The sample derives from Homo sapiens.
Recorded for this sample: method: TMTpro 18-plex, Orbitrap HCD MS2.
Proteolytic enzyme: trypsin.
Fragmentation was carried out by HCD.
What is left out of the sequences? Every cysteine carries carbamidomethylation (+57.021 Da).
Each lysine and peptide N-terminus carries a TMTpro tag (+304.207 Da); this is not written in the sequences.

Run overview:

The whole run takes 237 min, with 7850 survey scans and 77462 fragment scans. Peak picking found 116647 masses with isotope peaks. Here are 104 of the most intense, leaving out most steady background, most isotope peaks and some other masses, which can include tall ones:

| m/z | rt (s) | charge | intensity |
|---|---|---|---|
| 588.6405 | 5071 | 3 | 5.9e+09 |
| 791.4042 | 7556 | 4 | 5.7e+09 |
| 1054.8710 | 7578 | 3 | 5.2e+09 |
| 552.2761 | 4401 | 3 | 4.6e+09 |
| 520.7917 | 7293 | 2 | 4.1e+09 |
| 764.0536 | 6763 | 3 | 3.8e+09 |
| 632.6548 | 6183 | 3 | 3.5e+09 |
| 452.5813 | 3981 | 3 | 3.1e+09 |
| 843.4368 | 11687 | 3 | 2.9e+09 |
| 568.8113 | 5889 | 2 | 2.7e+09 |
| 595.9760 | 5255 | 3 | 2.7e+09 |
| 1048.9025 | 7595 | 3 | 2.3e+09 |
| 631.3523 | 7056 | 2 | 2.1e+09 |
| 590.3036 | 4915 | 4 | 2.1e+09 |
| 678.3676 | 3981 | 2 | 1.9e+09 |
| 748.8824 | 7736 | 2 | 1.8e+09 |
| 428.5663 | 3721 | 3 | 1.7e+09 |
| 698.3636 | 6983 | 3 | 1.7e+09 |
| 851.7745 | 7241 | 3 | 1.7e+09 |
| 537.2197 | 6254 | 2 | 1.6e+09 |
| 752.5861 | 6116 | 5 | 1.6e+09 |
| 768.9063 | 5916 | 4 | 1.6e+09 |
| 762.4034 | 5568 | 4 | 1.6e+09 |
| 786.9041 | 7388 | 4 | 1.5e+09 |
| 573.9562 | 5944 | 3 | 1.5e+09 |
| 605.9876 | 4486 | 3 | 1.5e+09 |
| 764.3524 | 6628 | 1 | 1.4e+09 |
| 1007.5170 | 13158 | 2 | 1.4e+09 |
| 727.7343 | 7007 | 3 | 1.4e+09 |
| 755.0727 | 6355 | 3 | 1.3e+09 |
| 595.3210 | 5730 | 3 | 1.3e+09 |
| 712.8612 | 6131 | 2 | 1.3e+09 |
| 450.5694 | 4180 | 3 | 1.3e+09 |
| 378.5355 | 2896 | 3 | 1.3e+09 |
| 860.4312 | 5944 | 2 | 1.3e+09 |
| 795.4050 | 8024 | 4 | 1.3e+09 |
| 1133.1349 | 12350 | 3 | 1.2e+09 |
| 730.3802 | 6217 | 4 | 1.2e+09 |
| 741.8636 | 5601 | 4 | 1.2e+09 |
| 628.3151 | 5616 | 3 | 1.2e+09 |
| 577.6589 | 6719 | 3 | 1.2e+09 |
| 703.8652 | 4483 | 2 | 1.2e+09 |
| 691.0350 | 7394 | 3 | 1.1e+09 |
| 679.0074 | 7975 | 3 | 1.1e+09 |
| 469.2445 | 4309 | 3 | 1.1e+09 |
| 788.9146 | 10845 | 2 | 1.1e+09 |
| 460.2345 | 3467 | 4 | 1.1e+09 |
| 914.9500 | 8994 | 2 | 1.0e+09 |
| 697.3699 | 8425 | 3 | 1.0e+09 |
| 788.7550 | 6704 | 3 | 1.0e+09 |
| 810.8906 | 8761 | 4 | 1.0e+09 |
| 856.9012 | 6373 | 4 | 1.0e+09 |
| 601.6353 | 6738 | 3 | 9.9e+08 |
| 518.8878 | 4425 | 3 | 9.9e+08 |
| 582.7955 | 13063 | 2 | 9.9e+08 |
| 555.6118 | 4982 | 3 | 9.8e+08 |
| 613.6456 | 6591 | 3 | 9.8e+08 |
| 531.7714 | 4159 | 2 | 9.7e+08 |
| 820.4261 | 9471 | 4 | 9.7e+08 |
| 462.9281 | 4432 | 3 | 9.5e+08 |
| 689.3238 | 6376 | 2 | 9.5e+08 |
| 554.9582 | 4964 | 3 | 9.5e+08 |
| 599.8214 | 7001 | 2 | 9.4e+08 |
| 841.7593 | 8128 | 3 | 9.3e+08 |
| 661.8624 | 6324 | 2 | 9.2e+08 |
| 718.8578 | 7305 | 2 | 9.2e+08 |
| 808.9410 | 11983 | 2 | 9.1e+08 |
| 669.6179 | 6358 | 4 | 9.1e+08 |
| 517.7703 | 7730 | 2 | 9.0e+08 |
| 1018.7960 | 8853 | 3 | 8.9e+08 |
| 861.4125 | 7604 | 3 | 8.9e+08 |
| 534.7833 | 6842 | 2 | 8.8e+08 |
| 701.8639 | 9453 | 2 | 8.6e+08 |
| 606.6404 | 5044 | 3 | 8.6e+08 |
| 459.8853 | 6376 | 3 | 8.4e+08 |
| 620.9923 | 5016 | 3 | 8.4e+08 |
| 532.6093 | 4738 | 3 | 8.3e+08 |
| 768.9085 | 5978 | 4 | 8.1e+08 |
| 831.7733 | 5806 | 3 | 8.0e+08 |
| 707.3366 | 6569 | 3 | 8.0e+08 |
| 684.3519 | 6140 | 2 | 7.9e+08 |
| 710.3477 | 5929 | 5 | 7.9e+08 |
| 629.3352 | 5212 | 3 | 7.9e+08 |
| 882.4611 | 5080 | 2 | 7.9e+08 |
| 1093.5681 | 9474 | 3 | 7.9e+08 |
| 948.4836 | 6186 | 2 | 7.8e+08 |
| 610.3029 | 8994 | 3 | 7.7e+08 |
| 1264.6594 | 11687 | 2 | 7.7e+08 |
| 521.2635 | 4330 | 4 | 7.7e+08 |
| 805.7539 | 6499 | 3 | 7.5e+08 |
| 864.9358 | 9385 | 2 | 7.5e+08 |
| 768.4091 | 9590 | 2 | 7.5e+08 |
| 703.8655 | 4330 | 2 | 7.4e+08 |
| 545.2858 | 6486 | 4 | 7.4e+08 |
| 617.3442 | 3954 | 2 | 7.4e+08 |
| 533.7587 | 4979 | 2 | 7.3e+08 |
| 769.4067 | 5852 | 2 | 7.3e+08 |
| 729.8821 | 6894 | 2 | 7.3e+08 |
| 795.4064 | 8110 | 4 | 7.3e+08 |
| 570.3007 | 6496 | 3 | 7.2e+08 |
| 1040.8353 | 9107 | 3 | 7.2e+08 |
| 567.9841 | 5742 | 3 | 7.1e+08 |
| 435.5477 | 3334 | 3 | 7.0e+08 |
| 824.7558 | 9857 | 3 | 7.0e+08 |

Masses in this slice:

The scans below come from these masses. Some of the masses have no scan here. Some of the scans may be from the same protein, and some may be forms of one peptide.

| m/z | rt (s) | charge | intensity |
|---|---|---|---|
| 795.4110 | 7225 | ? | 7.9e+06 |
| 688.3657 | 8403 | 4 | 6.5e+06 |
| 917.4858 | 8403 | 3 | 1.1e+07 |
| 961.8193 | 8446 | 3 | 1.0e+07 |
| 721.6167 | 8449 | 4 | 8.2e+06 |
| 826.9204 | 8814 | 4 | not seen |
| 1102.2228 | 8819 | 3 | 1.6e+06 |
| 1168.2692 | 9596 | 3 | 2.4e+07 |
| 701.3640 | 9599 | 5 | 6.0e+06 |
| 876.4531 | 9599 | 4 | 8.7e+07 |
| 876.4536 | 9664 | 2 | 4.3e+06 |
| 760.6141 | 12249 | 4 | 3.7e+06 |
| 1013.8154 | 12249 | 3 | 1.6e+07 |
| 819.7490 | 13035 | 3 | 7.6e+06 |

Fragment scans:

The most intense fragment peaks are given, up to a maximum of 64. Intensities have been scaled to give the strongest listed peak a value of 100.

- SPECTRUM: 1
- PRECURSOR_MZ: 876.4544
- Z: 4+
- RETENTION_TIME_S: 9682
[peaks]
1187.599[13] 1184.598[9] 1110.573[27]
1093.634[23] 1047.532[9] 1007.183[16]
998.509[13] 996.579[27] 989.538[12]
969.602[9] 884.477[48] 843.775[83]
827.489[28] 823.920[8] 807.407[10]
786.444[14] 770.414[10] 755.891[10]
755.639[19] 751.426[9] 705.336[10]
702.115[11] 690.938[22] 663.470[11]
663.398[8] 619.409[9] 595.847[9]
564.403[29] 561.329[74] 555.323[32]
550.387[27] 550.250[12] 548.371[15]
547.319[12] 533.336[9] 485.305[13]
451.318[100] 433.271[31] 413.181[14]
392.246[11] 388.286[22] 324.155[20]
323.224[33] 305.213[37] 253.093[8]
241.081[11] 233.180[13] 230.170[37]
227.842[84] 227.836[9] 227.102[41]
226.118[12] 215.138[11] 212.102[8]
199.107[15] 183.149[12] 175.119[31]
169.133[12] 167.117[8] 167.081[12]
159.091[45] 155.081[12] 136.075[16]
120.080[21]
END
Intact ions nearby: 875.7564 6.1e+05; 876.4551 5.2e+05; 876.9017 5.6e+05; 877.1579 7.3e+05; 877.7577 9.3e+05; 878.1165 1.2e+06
First choice: QQPPEPEWIGDGESTS(ph)PSDKVVK
Estimated confidence: tentative, 45%
Other candidates: QQPPEPEWIGDGES(ph)TSPSDKVVK [doubtful, 30%]; QQPPEPEWIGDGEST(ph)SPSDKVVK [doubtful, 10%]
Protein: ATP-binding cassette sub-family F member 1 (ABCF1, Q8NE71)
Labelled peaks under the best match: 159.091: imm. W | 305.213: intact tag | 324.155: internal PPE | 413.181: internal PEW | 433.271: b1 | 451.318: y1 | 533.336: a2 | 550.250: internal PPEPE | 550.387: y2 | 561.329: b2 | 690.938: y7++ | 884.477: b5 | 1047.532: y14++ | 1110.573: b7

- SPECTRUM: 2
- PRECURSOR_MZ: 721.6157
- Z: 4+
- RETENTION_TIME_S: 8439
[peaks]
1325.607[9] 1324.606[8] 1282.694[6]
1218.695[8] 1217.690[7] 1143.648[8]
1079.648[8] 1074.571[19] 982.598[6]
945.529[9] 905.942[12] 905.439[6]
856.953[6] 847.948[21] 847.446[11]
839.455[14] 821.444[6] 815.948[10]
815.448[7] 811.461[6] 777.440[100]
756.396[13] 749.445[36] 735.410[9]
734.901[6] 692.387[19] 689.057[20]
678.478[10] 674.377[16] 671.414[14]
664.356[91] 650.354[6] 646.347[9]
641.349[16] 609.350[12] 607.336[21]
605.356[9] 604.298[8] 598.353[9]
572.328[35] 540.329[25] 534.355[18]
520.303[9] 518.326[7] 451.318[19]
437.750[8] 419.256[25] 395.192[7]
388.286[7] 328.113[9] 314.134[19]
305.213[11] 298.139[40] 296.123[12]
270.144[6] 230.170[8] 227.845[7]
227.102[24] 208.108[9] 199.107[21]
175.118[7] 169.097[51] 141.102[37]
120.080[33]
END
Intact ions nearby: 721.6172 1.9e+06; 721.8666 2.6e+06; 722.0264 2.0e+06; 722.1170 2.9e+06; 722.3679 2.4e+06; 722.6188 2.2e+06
First choice: NTSGLPAEPESVSS(ph)PPTLHM(ox)K
Estimated confidence: leaning, 70%
Other candidates: NTSGLPAEPESVS(ph)SPPTLHM(ox)K [doubtful, 25%]
Protein: MAX gene-associated protein (MGA, Q8IWI9)
Labelled peaks under the best match: 296.123: internal PES-H2O | 298.139: internal PAE | 305.213: intact tag | 314.134: internal PES | 395.192: internal PAEP | 419.256: b1 | 451.318: y1 | 520.303: b2 | 534.355: y2-CH4SO | 540.329: y7-CH4SO++ | 572.328: y7++ | 598.353: y2 | 607.336: b3 | 646.347: b4-H2O | 650.354: y9-H3PO4++ | 664.356: b4 | 671.414: y3-CH4SO | 735.410: y3 | 749.445: a5 | 777.440: b5 | 905.439: y13++ | 905.942: y13++ isotope | 945.529: b7 | 982.598: y6-CH4SO | 1074.571: b8 | 1079.648: y7-CH4SO | 1143.648: y7

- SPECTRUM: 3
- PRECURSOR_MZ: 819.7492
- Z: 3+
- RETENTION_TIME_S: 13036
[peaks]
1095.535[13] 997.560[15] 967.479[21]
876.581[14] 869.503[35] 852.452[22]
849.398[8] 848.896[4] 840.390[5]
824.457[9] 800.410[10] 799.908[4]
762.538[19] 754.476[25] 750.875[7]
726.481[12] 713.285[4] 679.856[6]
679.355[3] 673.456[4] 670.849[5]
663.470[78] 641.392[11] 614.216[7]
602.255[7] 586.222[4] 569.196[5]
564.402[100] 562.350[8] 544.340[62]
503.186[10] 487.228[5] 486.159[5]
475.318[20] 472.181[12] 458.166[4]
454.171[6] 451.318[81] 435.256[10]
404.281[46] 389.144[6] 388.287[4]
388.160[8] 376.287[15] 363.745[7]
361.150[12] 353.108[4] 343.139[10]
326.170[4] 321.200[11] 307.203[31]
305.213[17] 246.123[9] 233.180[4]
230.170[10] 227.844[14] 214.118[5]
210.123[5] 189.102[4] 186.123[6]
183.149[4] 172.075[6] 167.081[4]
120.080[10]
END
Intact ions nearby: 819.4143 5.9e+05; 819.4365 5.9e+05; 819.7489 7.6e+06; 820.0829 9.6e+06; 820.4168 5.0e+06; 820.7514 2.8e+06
First choice: VAS(ph)PLDQN(deam)GS(ph)FNVVIK
Estimated confidence: fairly confident, 85%
Other candidates: none in contention
Protein: MAX gene-associated protein (MGA, Q8IWI9)
Labelled peaks: 120.080: imm. F | 186.123: internal NV-CO | 214.118: internal NV | 305.213: intact tag | 326.170: internal PLD | 376.287: a1 | 404.281: b1 | 451.318: y1 | 475.318: b2 | 544.340: b3-H3PO4 | 564.402: y2 | 641.392: b4-H3PO4 | 663.470: y3 | 754.476: b5-H3PO4 | 762.538: y4 | 824.457: a5 | 852.452: b5 | 869.503: b6-H3PO4 | 876.581: y5 | 967.479: b6 | 997.560: b7-H3PO4 | 1095.535: b7

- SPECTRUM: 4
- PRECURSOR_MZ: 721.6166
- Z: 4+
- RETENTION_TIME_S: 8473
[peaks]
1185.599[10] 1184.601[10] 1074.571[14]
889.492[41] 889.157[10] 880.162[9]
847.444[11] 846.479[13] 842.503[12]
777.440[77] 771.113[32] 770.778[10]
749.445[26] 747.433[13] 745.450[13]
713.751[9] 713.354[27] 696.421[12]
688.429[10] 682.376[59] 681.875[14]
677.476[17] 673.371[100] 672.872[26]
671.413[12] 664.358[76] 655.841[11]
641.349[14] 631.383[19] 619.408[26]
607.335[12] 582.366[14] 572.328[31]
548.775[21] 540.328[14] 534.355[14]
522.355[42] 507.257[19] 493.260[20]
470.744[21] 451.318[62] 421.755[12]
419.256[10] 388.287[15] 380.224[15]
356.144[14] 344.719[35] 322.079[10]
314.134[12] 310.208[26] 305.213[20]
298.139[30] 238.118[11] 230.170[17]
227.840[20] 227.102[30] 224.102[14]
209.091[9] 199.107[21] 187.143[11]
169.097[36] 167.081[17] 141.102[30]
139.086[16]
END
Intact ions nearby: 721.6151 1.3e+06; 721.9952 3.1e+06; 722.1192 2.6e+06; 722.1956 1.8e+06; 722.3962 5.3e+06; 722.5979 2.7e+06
First choice: NTSGLPAEPESVSS(ph)PPTLHM(ox)K
Estimated confidence: tentative, 45%
Other candidates: NTSGLPAEPESVS(ph)SPPTLHM(ox)K [doubtful, 20%]; NTSGLPAEPES(ph)VSSPPTLHM(ox)K [doubtful, 20%]
Protein: MAX gene-associated protein (MGA, Q8IWI9)
Labelled peaks under the best match: 298.139: internal PAE | 305.213: intact tag | 314.134: internal PES | 356.144: internal EPE | 419.256: b1 | 451.318: y1 | 534.355: y2-CH4SO | 540.328: y7-CH4SO++ | 572.328: y7++ | 607.335: b3 | 664.358: b4 | 671.413: y3-CH4SO | 749.445: a5 | 777.440: b5 | 1074.571: b8

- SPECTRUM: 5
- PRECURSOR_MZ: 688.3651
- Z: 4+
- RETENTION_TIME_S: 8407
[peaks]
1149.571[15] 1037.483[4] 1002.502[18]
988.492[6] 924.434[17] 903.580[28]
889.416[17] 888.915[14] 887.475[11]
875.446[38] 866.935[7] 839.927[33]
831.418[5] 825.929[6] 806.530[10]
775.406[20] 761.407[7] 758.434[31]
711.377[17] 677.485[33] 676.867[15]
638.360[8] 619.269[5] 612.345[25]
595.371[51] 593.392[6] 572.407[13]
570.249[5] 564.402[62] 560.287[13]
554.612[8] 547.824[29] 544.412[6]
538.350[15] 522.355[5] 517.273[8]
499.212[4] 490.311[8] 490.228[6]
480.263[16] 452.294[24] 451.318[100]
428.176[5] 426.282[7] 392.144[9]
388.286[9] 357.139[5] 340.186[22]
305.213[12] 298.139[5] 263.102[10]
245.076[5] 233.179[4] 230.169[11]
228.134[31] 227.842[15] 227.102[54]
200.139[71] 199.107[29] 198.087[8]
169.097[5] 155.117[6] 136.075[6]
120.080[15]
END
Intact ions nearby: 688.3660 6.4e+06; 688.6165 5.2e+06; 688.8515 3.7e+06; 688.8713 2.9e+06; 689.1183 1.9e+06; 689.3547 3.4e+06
First choice: KNQDEES(ph)QEAPELLK
Estimated confidence: confident, 99%
Other candidates: none in contention
Protein: ATP-binding cassette sub-family F member 1 (ABCF1, Q8NE71)
Labelled peaks: 169.097: internal AP | 199.107: internal PE-CO | 227.102: internal PE | 245.076: internal DE | 298.139: internal EAP | 305.213: intact tag | 340.186: internal PEL | 426.282: b2++ | 451.318: y1 | 452.294: y5++ | 490.311: b3++ | 547.824: b4++ | 564.402: y2 | 612.345: b5++ | 676.867: b6++ | 677.485: y3 | 711.377: b7-H3PO4++ | 775.406: b8-H3PO4++ | 806.530: y4 | 839.927: b9-H3PO4++ | 875.446: b10-H3PO4++ | 888.915: b9++ | 889.416: b9++ isotope | 903.580: y5 | 924.434: b10++ | 988.492: b12-H3PO4++ | 1037.483: b12++

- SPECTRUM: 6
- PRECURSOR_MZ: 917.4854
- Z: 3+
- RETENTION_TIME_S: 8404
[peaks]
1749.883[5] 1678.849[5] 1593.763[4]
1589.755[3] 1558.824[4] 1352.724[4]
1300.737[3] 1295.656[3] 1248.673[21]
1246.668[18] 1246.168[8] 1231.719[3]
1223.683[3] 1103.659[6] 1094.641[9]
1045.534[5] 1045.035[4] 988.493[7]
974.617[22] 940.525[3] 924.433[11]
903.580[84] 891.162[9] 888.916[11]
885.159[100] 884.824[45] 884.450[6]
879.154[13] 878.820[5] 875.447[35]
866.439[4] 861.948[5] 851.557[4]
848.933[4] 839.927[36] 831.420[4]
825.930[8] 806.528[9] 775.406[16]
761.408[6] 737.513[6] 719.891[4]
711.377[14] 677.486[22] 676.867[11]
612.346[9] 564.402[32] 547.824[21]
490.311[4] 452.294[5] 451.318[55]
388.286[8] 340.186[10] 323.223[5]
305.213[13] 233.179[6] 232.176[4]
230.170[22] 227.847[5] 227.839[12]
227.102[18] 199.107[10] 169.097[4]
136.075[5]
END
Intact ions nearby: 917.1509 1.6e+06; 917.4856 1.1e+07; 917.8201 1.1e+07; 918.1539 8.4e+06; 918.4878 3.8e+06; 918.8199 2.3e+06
Same neutral mass as scan 5, in a different charge state and at about the same time. Recurring here: scan 5's b9++, b10++, y1, y2, y3, y4, y5 and y5++.
First choice: KNQDEES(ph)QEAPELLK
Estimated confidence: confident, 99%
Other candidates: none in contention
Protein: ATP-binding cassette sub-family F member 1 (ABCF1, Q8NE71)
Labelled peaks: 169.097: internal AP | 199.107: internal PE-CO | 227.102: internal PE | 305.213: intact tag | 340.186: internal PEL | 451.318: y1 | 452.294: y5++ | 490.311: b3++ | 547.824: b4++ | 564.402: y2 | 612.346: b5++ | 676.867: b6++ | 677.486: y3 | 711.377: b7-H3PO4++ | 737.513: b1 | 775.406: b8-H3PO4++ | 806.528: y4 | 839.927: b9-H3PO4++ | 851.557: b2 | 875.447: b10-H3PO4++ | 884.824: precursor-H3PO4+++ | 885.159: precursor-H3PO4+++ isotope | 888.916: b9++ | 903.580: y5 | 924.433: b10++ | 974.617: y6 | 988.493: b12-H3PO4++ | 1045.035: b13-H3PO4++ | 1045.534: b13-H3PO4++ isotope | 1094.641: b4 | 1103.659: y7 | 1223.683: b5 | 1231.719: y8 | 1300.737: y9-H3PO4 | 1352.724: b6 | 1558.824: y11-H3PO4 | 1678.849: b9-H3PO4 | 1749.883: b10-H3PO4

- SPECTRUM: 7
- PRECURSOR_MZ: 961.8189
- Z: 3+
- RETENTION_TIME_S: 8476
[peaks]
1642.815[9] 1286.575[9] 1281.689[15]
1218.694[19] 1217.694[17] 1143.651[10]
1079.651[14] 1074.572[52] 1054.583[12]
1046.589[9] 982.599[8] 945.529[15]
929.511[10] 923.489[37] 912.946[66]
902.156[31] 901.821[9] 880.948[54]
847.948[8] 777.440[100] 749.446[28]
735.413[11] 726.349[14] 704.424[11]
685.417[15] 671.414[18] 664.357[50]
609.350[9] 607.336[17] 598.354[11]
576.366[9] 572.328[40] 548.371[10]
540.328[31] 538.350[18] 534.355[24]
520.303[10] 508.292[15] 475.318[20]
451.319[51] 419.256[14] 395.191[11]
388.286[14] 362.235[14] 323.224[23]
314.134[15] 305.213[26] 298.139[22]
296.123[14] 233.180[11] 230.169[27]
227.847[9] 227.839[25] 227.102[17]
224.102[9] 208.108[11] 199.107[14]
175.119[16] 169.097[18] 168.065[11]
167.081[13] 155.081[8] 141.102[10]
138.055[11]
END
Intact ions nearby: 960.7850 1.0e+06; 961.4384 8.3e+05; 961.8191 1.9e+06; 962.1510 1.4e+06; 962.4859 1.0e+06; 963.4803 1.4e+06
First choice: NTSGLPAEPESVSS(ph)PPTLHM(ox)K
Estimated confidence: leaning, 65%
Other candidates: NTSGLPAEPESVS(ph)SPPTLHM(ox)K [doubtful, 15%]; NTSGLPAEPES(ph)VSSPPTLHM(ox)K [doubtful, 15%]
Protein: MAX gene-associated protein (MGA, Q8IWI9)
Labelled peaks under the best match: 296.123: internal PES-H2O | 298.139: internal PAE | 305.213: intact tag | 314.134: internal PES | 395.191: internal PAEP | 419.256: b1 | 451.319: y1 | 520.303: b2 | 534.355: y2-CH4SO | 540.328: y7-CH4SO++ | 572.328: y7++ | 598.354: y2 | 607.336: b3 | 664.357: b4 | 671.414: y3-CH4SO | 735.413: y3 | 749.446: a5 | 777.440: b5 | 945.529: b7 | 982.599: y6-CH4SO | 1046.589: y6 | 1074.572: b8 | 1079.651: y7-CH4SO | 1143.651: y7 | 1642.815: b14-H3PO4

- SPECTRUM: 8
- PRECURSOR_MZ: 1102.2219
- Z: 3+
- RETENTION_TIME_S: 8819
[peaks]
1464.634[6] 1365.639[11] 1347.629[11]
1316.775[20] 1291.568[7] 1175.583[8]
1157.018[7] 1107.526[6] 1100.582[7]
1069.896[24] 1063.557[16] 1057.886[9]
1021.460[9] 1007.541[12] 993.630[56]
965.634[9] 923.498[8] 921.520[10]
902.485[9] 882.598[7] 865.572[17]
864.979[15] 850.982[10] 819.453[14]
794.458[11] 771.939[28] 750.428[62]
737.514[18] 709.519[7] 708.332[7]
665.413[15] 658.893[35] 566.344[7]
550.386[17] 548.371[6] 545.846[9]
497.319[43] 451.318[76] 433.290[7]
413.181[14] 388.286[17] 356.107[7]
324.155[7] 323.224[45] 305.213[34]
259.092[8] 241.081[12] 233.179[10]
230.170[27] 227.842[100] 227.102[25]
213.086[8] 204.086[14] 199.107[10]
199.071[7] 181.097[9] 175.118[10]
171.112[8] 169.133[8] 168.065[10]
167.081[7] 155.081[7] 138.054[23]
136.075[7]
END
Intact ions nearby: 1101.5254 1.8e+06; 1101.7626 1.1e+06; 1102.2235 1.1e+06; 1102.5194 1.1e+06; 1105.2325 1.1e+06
First choice: KQQPPEPEWIGDGESTS(ph)PSDK
Estimated confidence: fairly confident, 95%
Other candidates: none in contention
Protein: ATP-binding cassette sub-family F member 1 (ABCF1, Q8NE71)
Labelled peaks: 171.112: internal IG | 199.107: internal PE-CO | 227.102: internal PE | 305.213: intact tag | 324.155: internal PPE | 413.181: internal PEW | 433.290: b2++ | 451.318: y1 | 497.319: b3++ | 545.846: b4++ | 566.344: y2 | 658.893: b6++ | 709.519: a1 | 737.514: b1 | 750.428: y4 | 771.939: b8++ | 819.453: y5-H3PO4 | 864.979: b9++ | 865.572: b2 | 921.520: b10++ | 965.634: a3 | 993.630: b3 | 1007.541: b12++ | 1100.582: b14++ | 1107.526: y18-H3PO4++ | 1291.568: y9 | 1316.775: b6 | 1365.639: y11-H3PO4

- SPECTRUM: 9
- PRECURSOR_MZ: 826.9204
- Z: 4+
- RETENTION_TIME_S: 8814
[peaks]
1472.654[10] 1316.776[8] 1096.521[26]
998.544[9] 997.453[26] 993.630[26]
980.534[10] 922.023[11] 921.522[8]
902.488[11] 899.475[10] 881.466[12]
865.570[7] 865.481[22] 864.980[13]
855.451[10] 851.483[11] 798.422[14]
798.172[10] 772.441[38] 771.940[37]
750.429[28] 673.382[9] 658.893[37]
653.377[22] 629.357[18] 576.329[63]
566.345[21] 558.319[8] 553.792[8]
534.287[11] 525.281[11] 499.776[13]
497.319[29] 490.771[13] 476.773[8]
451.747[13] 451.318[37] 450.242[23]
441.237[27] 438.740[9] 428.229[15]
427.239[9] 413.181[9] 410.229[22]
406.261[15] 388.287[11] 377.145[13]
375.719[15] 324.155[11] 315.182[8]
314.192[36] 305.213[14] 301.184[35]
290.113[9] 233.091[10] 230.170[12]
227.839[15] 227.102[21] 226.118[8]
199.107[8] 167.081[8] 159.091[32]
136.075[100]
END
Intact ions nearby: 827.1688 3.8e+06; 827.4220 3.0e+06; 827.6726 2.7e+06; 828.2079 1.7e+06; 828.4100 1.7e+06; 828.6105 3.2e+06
Same neutral mass as scan 8, in a different charge state and at about the same time. Shared peaks include scan 8's b6, b6++, b8++, b9++, b10++, y1, y2 and y4.
First choice: KQQPPEPEWIGDGESTS(ph)PSDK
Estimated confidence: fairly confident, 90%
Other candidates: none in contention
Protein: ATP-binding cassette sub-family F member 1 (ABCF1, Q8NE71)
Labelled peaks: 159.091: imm. W | 305.213: intact tag | 324.155: internal PPE | 375.719: y4++ | 410.229: y5-H3PO4++ | 413.181: internal PEW | 451.318: y1 | 497.319: b3++ | 566.345: y2 | 653.377: y3 | 658.893: b6++ | 750.429: y4 | 771.940: b8++ | 772.441: b8++ isotope | 864.980: b9++ | 865.481: b9++ isotope | 865.570: b2 | 921.522: b10++ | 922.023: b10++ isotope | 993.630: b3 | 998.544: b12-H2O++ | 1316.776: b6

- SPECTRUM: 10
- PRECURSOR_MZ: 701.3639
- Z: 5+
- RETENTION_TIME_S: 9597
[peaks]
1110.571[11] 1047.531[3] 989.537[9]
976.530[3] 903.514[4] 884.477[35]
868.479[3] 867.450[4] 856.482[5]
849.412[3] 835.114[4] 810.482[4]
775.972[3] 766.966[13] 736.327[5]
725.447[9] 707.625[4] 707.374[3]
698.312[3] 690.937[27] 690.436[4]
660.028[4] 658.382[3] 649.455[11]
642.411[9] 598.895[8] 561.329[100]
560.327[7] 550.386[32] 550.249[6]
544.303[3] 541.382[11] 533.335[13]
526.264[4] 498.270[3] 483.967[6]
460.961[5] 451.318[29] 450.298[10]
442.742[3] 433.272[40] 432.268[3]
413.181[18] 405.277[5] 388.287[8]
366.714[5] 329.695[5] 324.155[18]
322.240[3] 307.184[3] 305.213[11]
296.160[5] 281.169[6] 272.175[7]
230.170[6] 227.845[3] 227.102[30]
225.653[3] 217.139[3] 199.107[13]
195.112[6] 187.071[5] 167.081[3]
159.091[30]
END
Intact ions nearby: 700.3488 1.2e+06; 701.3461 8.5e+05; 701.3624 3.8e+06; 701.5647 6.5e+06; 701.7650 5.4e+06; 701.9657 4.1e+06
First choice: QQPPEPEWIGDGESTS(ph)PSDKVVK
Estimated confidence: confident, 98%
Other candidates: none in contention
Protein: ATP-binding cassette sub-family F member 1 (ABCF1, Q8NE71)
Labelled peaks: 159.091: imm. W | 187.071: internal GE | 195.112: internal PP | 199.107: internal PE-CO | 227.102: internal PE | 305.213: intact tag | 324.155: internal PPE | 405.277: a1 | 413.181: internal PEW | 433.272: b1 | 451.318: y1 | 460.961: y7+++ | 526.264: internal PEWI | 533.335: a2 | 541.382: y4++ | 544.303: b2-NH3 | 550.249: internal PPEPE | 550.386: y2 | 561.329: b2 | 598.895: y5++ | 642.411: y6++ | 649.455: y3 | 658.382: b3 | 690.937: y7++ | 698.312: internal PEWIGD | 725.447: y8-H3PO4++ | 736.327: internal PPEPEW | 775.972: y9-H3PO4++ | 856.482: a5 | 867.450: b5-NH3 | 868.479: y10++ | 884.477: b5 | 1047.531: y14++ | 1110.571: b7

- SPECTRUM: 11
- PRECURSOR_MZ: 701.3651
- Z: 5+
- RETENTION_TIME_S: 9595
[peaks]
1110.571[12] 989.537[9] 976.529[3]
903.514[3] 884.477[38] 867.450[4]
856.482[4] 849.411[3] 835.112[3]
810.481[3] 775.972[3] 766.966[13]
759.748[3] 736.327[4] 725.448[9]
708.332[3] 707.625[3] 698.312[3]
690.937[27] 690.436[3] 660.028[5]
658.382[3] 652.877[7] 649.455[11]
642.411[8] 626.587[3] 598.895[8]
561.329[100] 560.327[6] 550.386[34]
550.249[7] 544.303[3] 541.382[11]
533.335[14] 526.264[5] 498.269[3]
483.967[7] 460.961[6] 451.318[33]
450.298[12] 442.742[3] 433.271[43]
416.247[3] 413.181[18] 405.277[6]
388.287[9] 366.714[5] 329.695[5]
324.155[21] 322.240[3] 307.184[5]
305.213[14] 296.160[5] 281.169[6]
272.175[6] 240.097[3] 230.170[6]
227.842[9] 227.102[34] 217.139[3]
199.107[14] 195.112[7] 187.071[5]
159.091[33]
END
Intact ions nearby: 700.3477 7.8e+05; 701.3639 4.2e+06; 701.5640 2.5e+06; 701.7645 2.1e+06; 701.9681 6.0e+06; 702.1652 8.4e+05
The same precursor as scan 10 and at about the same time. Recurring here: scan 10's y1, y2, y3, y4++, y5++, y6++, y7++ and y7+++.
First choice: QQPPEPEWIGDGESTS(ph)PSDKVVK
Estimated confidence: confident, 98%
Other candidates: none in contention
Protein: ATP-binding cassette sub-family F member 1 (ABCF1, Q8NE71)
Labelled peaks: 159.091: imm. W | 187.071: internal GE | 195.112: internal PP | 199.107: internal PE-CO | 227.102: internal PE | 305.213: intact tag | 324.155: internal PPE | 405.277: a1 | 413.181: internal PEW | 433.271: b1 | 451.318: y1 | 460.961: y7+++ | 526.264: internal PEWI | 533.335: a2 | 541.382: y4++ | 544.303: b2-NH3 | 550.249: internal PPEPE | 550.386: y2 | 561.329: b2 | 598.895: y5++ | 642.411: y6++ | 649.455: y3 | 658.382: b3 | 690.937: y7++ | 698.312: internal PEWIGD | 725.448: y8-H3PO4++ | 736.327: internal PPEPEW | 775.972: y9-H3PO4++ | 856.482: a5 | 867.450: b5-NH3 | 884.477: b5 | 1110.571: b7

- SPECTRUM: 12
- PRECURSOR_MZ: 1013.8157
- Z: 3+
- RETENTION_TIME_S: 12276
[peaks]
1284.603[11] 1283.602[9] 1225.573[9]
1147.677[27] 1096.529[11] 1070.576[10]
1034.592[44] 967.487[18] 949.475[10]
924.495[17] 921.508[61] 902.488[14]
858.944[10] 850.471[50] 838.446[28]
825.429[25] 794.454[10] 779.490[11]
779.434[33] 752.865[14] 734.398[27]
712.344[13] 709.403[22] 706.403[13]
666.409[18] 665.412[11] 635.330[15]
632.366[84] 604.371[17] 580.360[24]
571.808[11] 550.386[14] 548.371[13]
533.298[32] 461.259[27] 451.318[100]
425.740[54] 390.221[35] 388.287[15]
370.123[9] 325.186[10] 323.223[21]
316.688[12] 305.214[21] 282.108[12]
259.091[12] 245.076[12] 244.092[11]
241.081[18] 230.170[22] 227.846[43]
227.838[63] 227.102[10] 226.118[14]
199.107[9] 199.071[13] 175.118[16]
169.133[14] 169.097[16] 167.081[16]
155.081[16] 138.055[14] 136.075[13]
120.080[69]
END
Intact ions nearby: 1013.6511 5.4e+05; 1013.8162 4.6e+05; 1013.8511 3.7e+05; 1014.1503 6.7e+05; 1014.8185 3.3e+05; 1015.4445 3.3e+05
First choice: GGNVFAALIQDQS(ph)EEEEEEEK
Estimated confidence: confident, 99%
Other candidates: none in contention
Protein: ATP-binding cassette sub-family F member 1 (ABCF1, Q8NE71)
Labelled peaks: 120.080: imm. F | 241.081: internal EE-H2O | 244.092: internal QD | 259.091: internal EE | 305.214: intact tag | 451.318: y1 | 533.298: b3 | 580.360: y2 | 604.371: a4 | 632.366: b4 | 709.403: y3 | 779.434: b5 | 838.446: y4 | 850.471: b6 | 921.508: b7 | 949.475: y5-H2O | 967.487: y5 | 1034.592: b8 | 1096.529: y6 | 1147.677: b9 | 1225.573: y7

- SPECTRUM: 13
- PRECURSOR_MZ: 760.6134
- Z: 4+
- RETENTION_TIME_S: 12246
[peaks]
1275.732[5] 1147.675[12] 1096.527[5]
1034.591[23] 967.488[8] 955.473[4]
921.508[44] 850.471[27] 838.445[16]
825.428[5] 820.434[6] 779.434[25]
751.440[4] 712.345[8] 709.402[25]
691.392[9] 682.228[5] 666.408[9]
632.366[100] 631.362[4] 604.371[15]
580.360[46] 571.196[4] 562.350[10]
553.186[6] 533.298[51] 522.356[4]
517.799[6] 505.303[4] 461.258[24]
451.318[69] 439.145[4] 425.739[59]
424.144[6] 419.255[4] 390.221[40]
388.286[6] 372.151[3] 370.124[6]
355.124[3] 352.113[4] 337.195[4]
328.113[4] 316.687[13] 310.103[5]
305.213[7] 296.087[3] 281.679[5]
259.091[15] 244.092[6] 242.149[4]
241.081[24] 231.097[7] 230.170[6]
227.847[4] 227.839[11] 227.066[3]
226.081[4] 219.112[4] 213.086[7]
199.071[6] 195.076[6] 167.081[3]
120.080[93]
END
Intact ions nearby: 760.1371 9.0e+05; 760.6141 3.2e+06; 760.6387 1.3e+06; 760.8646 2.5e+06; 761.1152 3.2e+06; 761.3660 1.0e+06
Same neutral mass as scan 12, in a different charge state and at about the same time. Recurring here: scan 12's b8, b9, y1, y2, y3, y4, y5 and y6.
First choice: GGNVFAALIQDQS(ph)EEEEEEEK
Estimated confidence: confident, 99%
Other candidates: none in contention
Protein: ATP-binding cassette sub-family F member 1 (ABCF1, Q8NE71)
Labelled peaks: 120.080: imm. F | 219.112: internal FA | 231.097: internal EE-CO | 241.081: internal EE-H2O | 242.149: internal IQ | 244.092: internal QD | 259.091: internal EE | 281.679: y2-H2O++ | 305.213: intact tag | 372.151: internal QDQ | 419.255: b2 | 451.318: y1 | 505.303: a3 | 533.298: b3 | 562.350: y2-H2O | 580.360: y2 | 604.371: a4 | 632.366: b4 | 691.392: y3-H2O | 709.402: y3 | 751.440: a5 | 779.434: b5 | 820.434: y4-H2O | 838.445: y4 | 850.471: b6 | 921.508: b7 | 967.488: y5 | 1034.591: b8 | 1096.527: y6 | 1147.675: b9 | 1275.732: b10

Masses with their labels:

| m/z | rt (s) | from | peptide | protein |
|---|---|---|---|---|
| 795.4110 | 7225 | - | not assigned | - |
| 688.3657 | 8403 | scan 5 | KNQDEES(ph)QEAPELLK | ABCF1 |
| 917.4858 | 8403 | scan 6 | KNQDEES(ph)QEAPELLK | ABCF1 |
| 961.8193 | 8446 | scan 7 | NTSGLPAEPESVSS(ph)PPTLHM(ox)K (site uncertain) | MGA |
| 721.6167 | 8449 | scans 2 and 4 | NTSGLPAEPESVSS(ph)PPTLHM(ox)K (site uncertain) | MGA |
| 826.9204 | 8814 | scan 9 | KQQPPEPEWIGDGESTS(ph)PSDK | ABCF1 |
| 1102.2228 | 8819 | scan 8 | KQQPPEPEWIGDGESTS(ph)PSDK | ABCF1 |
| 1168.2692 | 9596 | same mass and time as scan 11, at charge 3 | QQPPEPEWIGDGESTS(ph)PSDKVVK | ABCF1 |
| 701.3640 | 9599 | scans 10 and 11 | QQPPEPEWIGDGESTS(ph)PSDKVVK | ABCF1 |
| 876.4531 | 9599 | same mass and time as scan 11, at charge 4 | QQPPEPEWIGDGESTS(ph)PSDKVVK | ABCF1 |
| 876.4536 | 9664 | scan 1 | QQPPEPEWIGDGESTS(ph)PSDKVVK (site uncertain) | ABCF1 |
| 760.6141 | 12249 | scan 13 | GGNVFAALIQDQS(ph)EEEEEEEK | ABCF1 |
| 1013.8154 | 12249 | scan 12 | GGNVFAALIQDQS(ph)EEEEEEEK | ABCF1 |
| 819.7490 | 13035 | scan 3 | VAS(ph)PLDQN(deam)GS(ph)FNVVIK | MGA |

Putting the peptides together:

- Scans 1, 5, 6, 8, 9, 10, 11, 12 and 13: 4 peptides of ATP-binding cassette sub-family F member 1 (ABCF1, Q8NE71). These scans cover residues 6-29, 128-148 and 589-603 of its 845 residues.
- Scans 2, 3, 4 and 7: 2 peptides of MAX gene-associated protein (MGA, Q8IWI9). These scans cover residues 367-382 and 2950-2970 of its 3065 residues.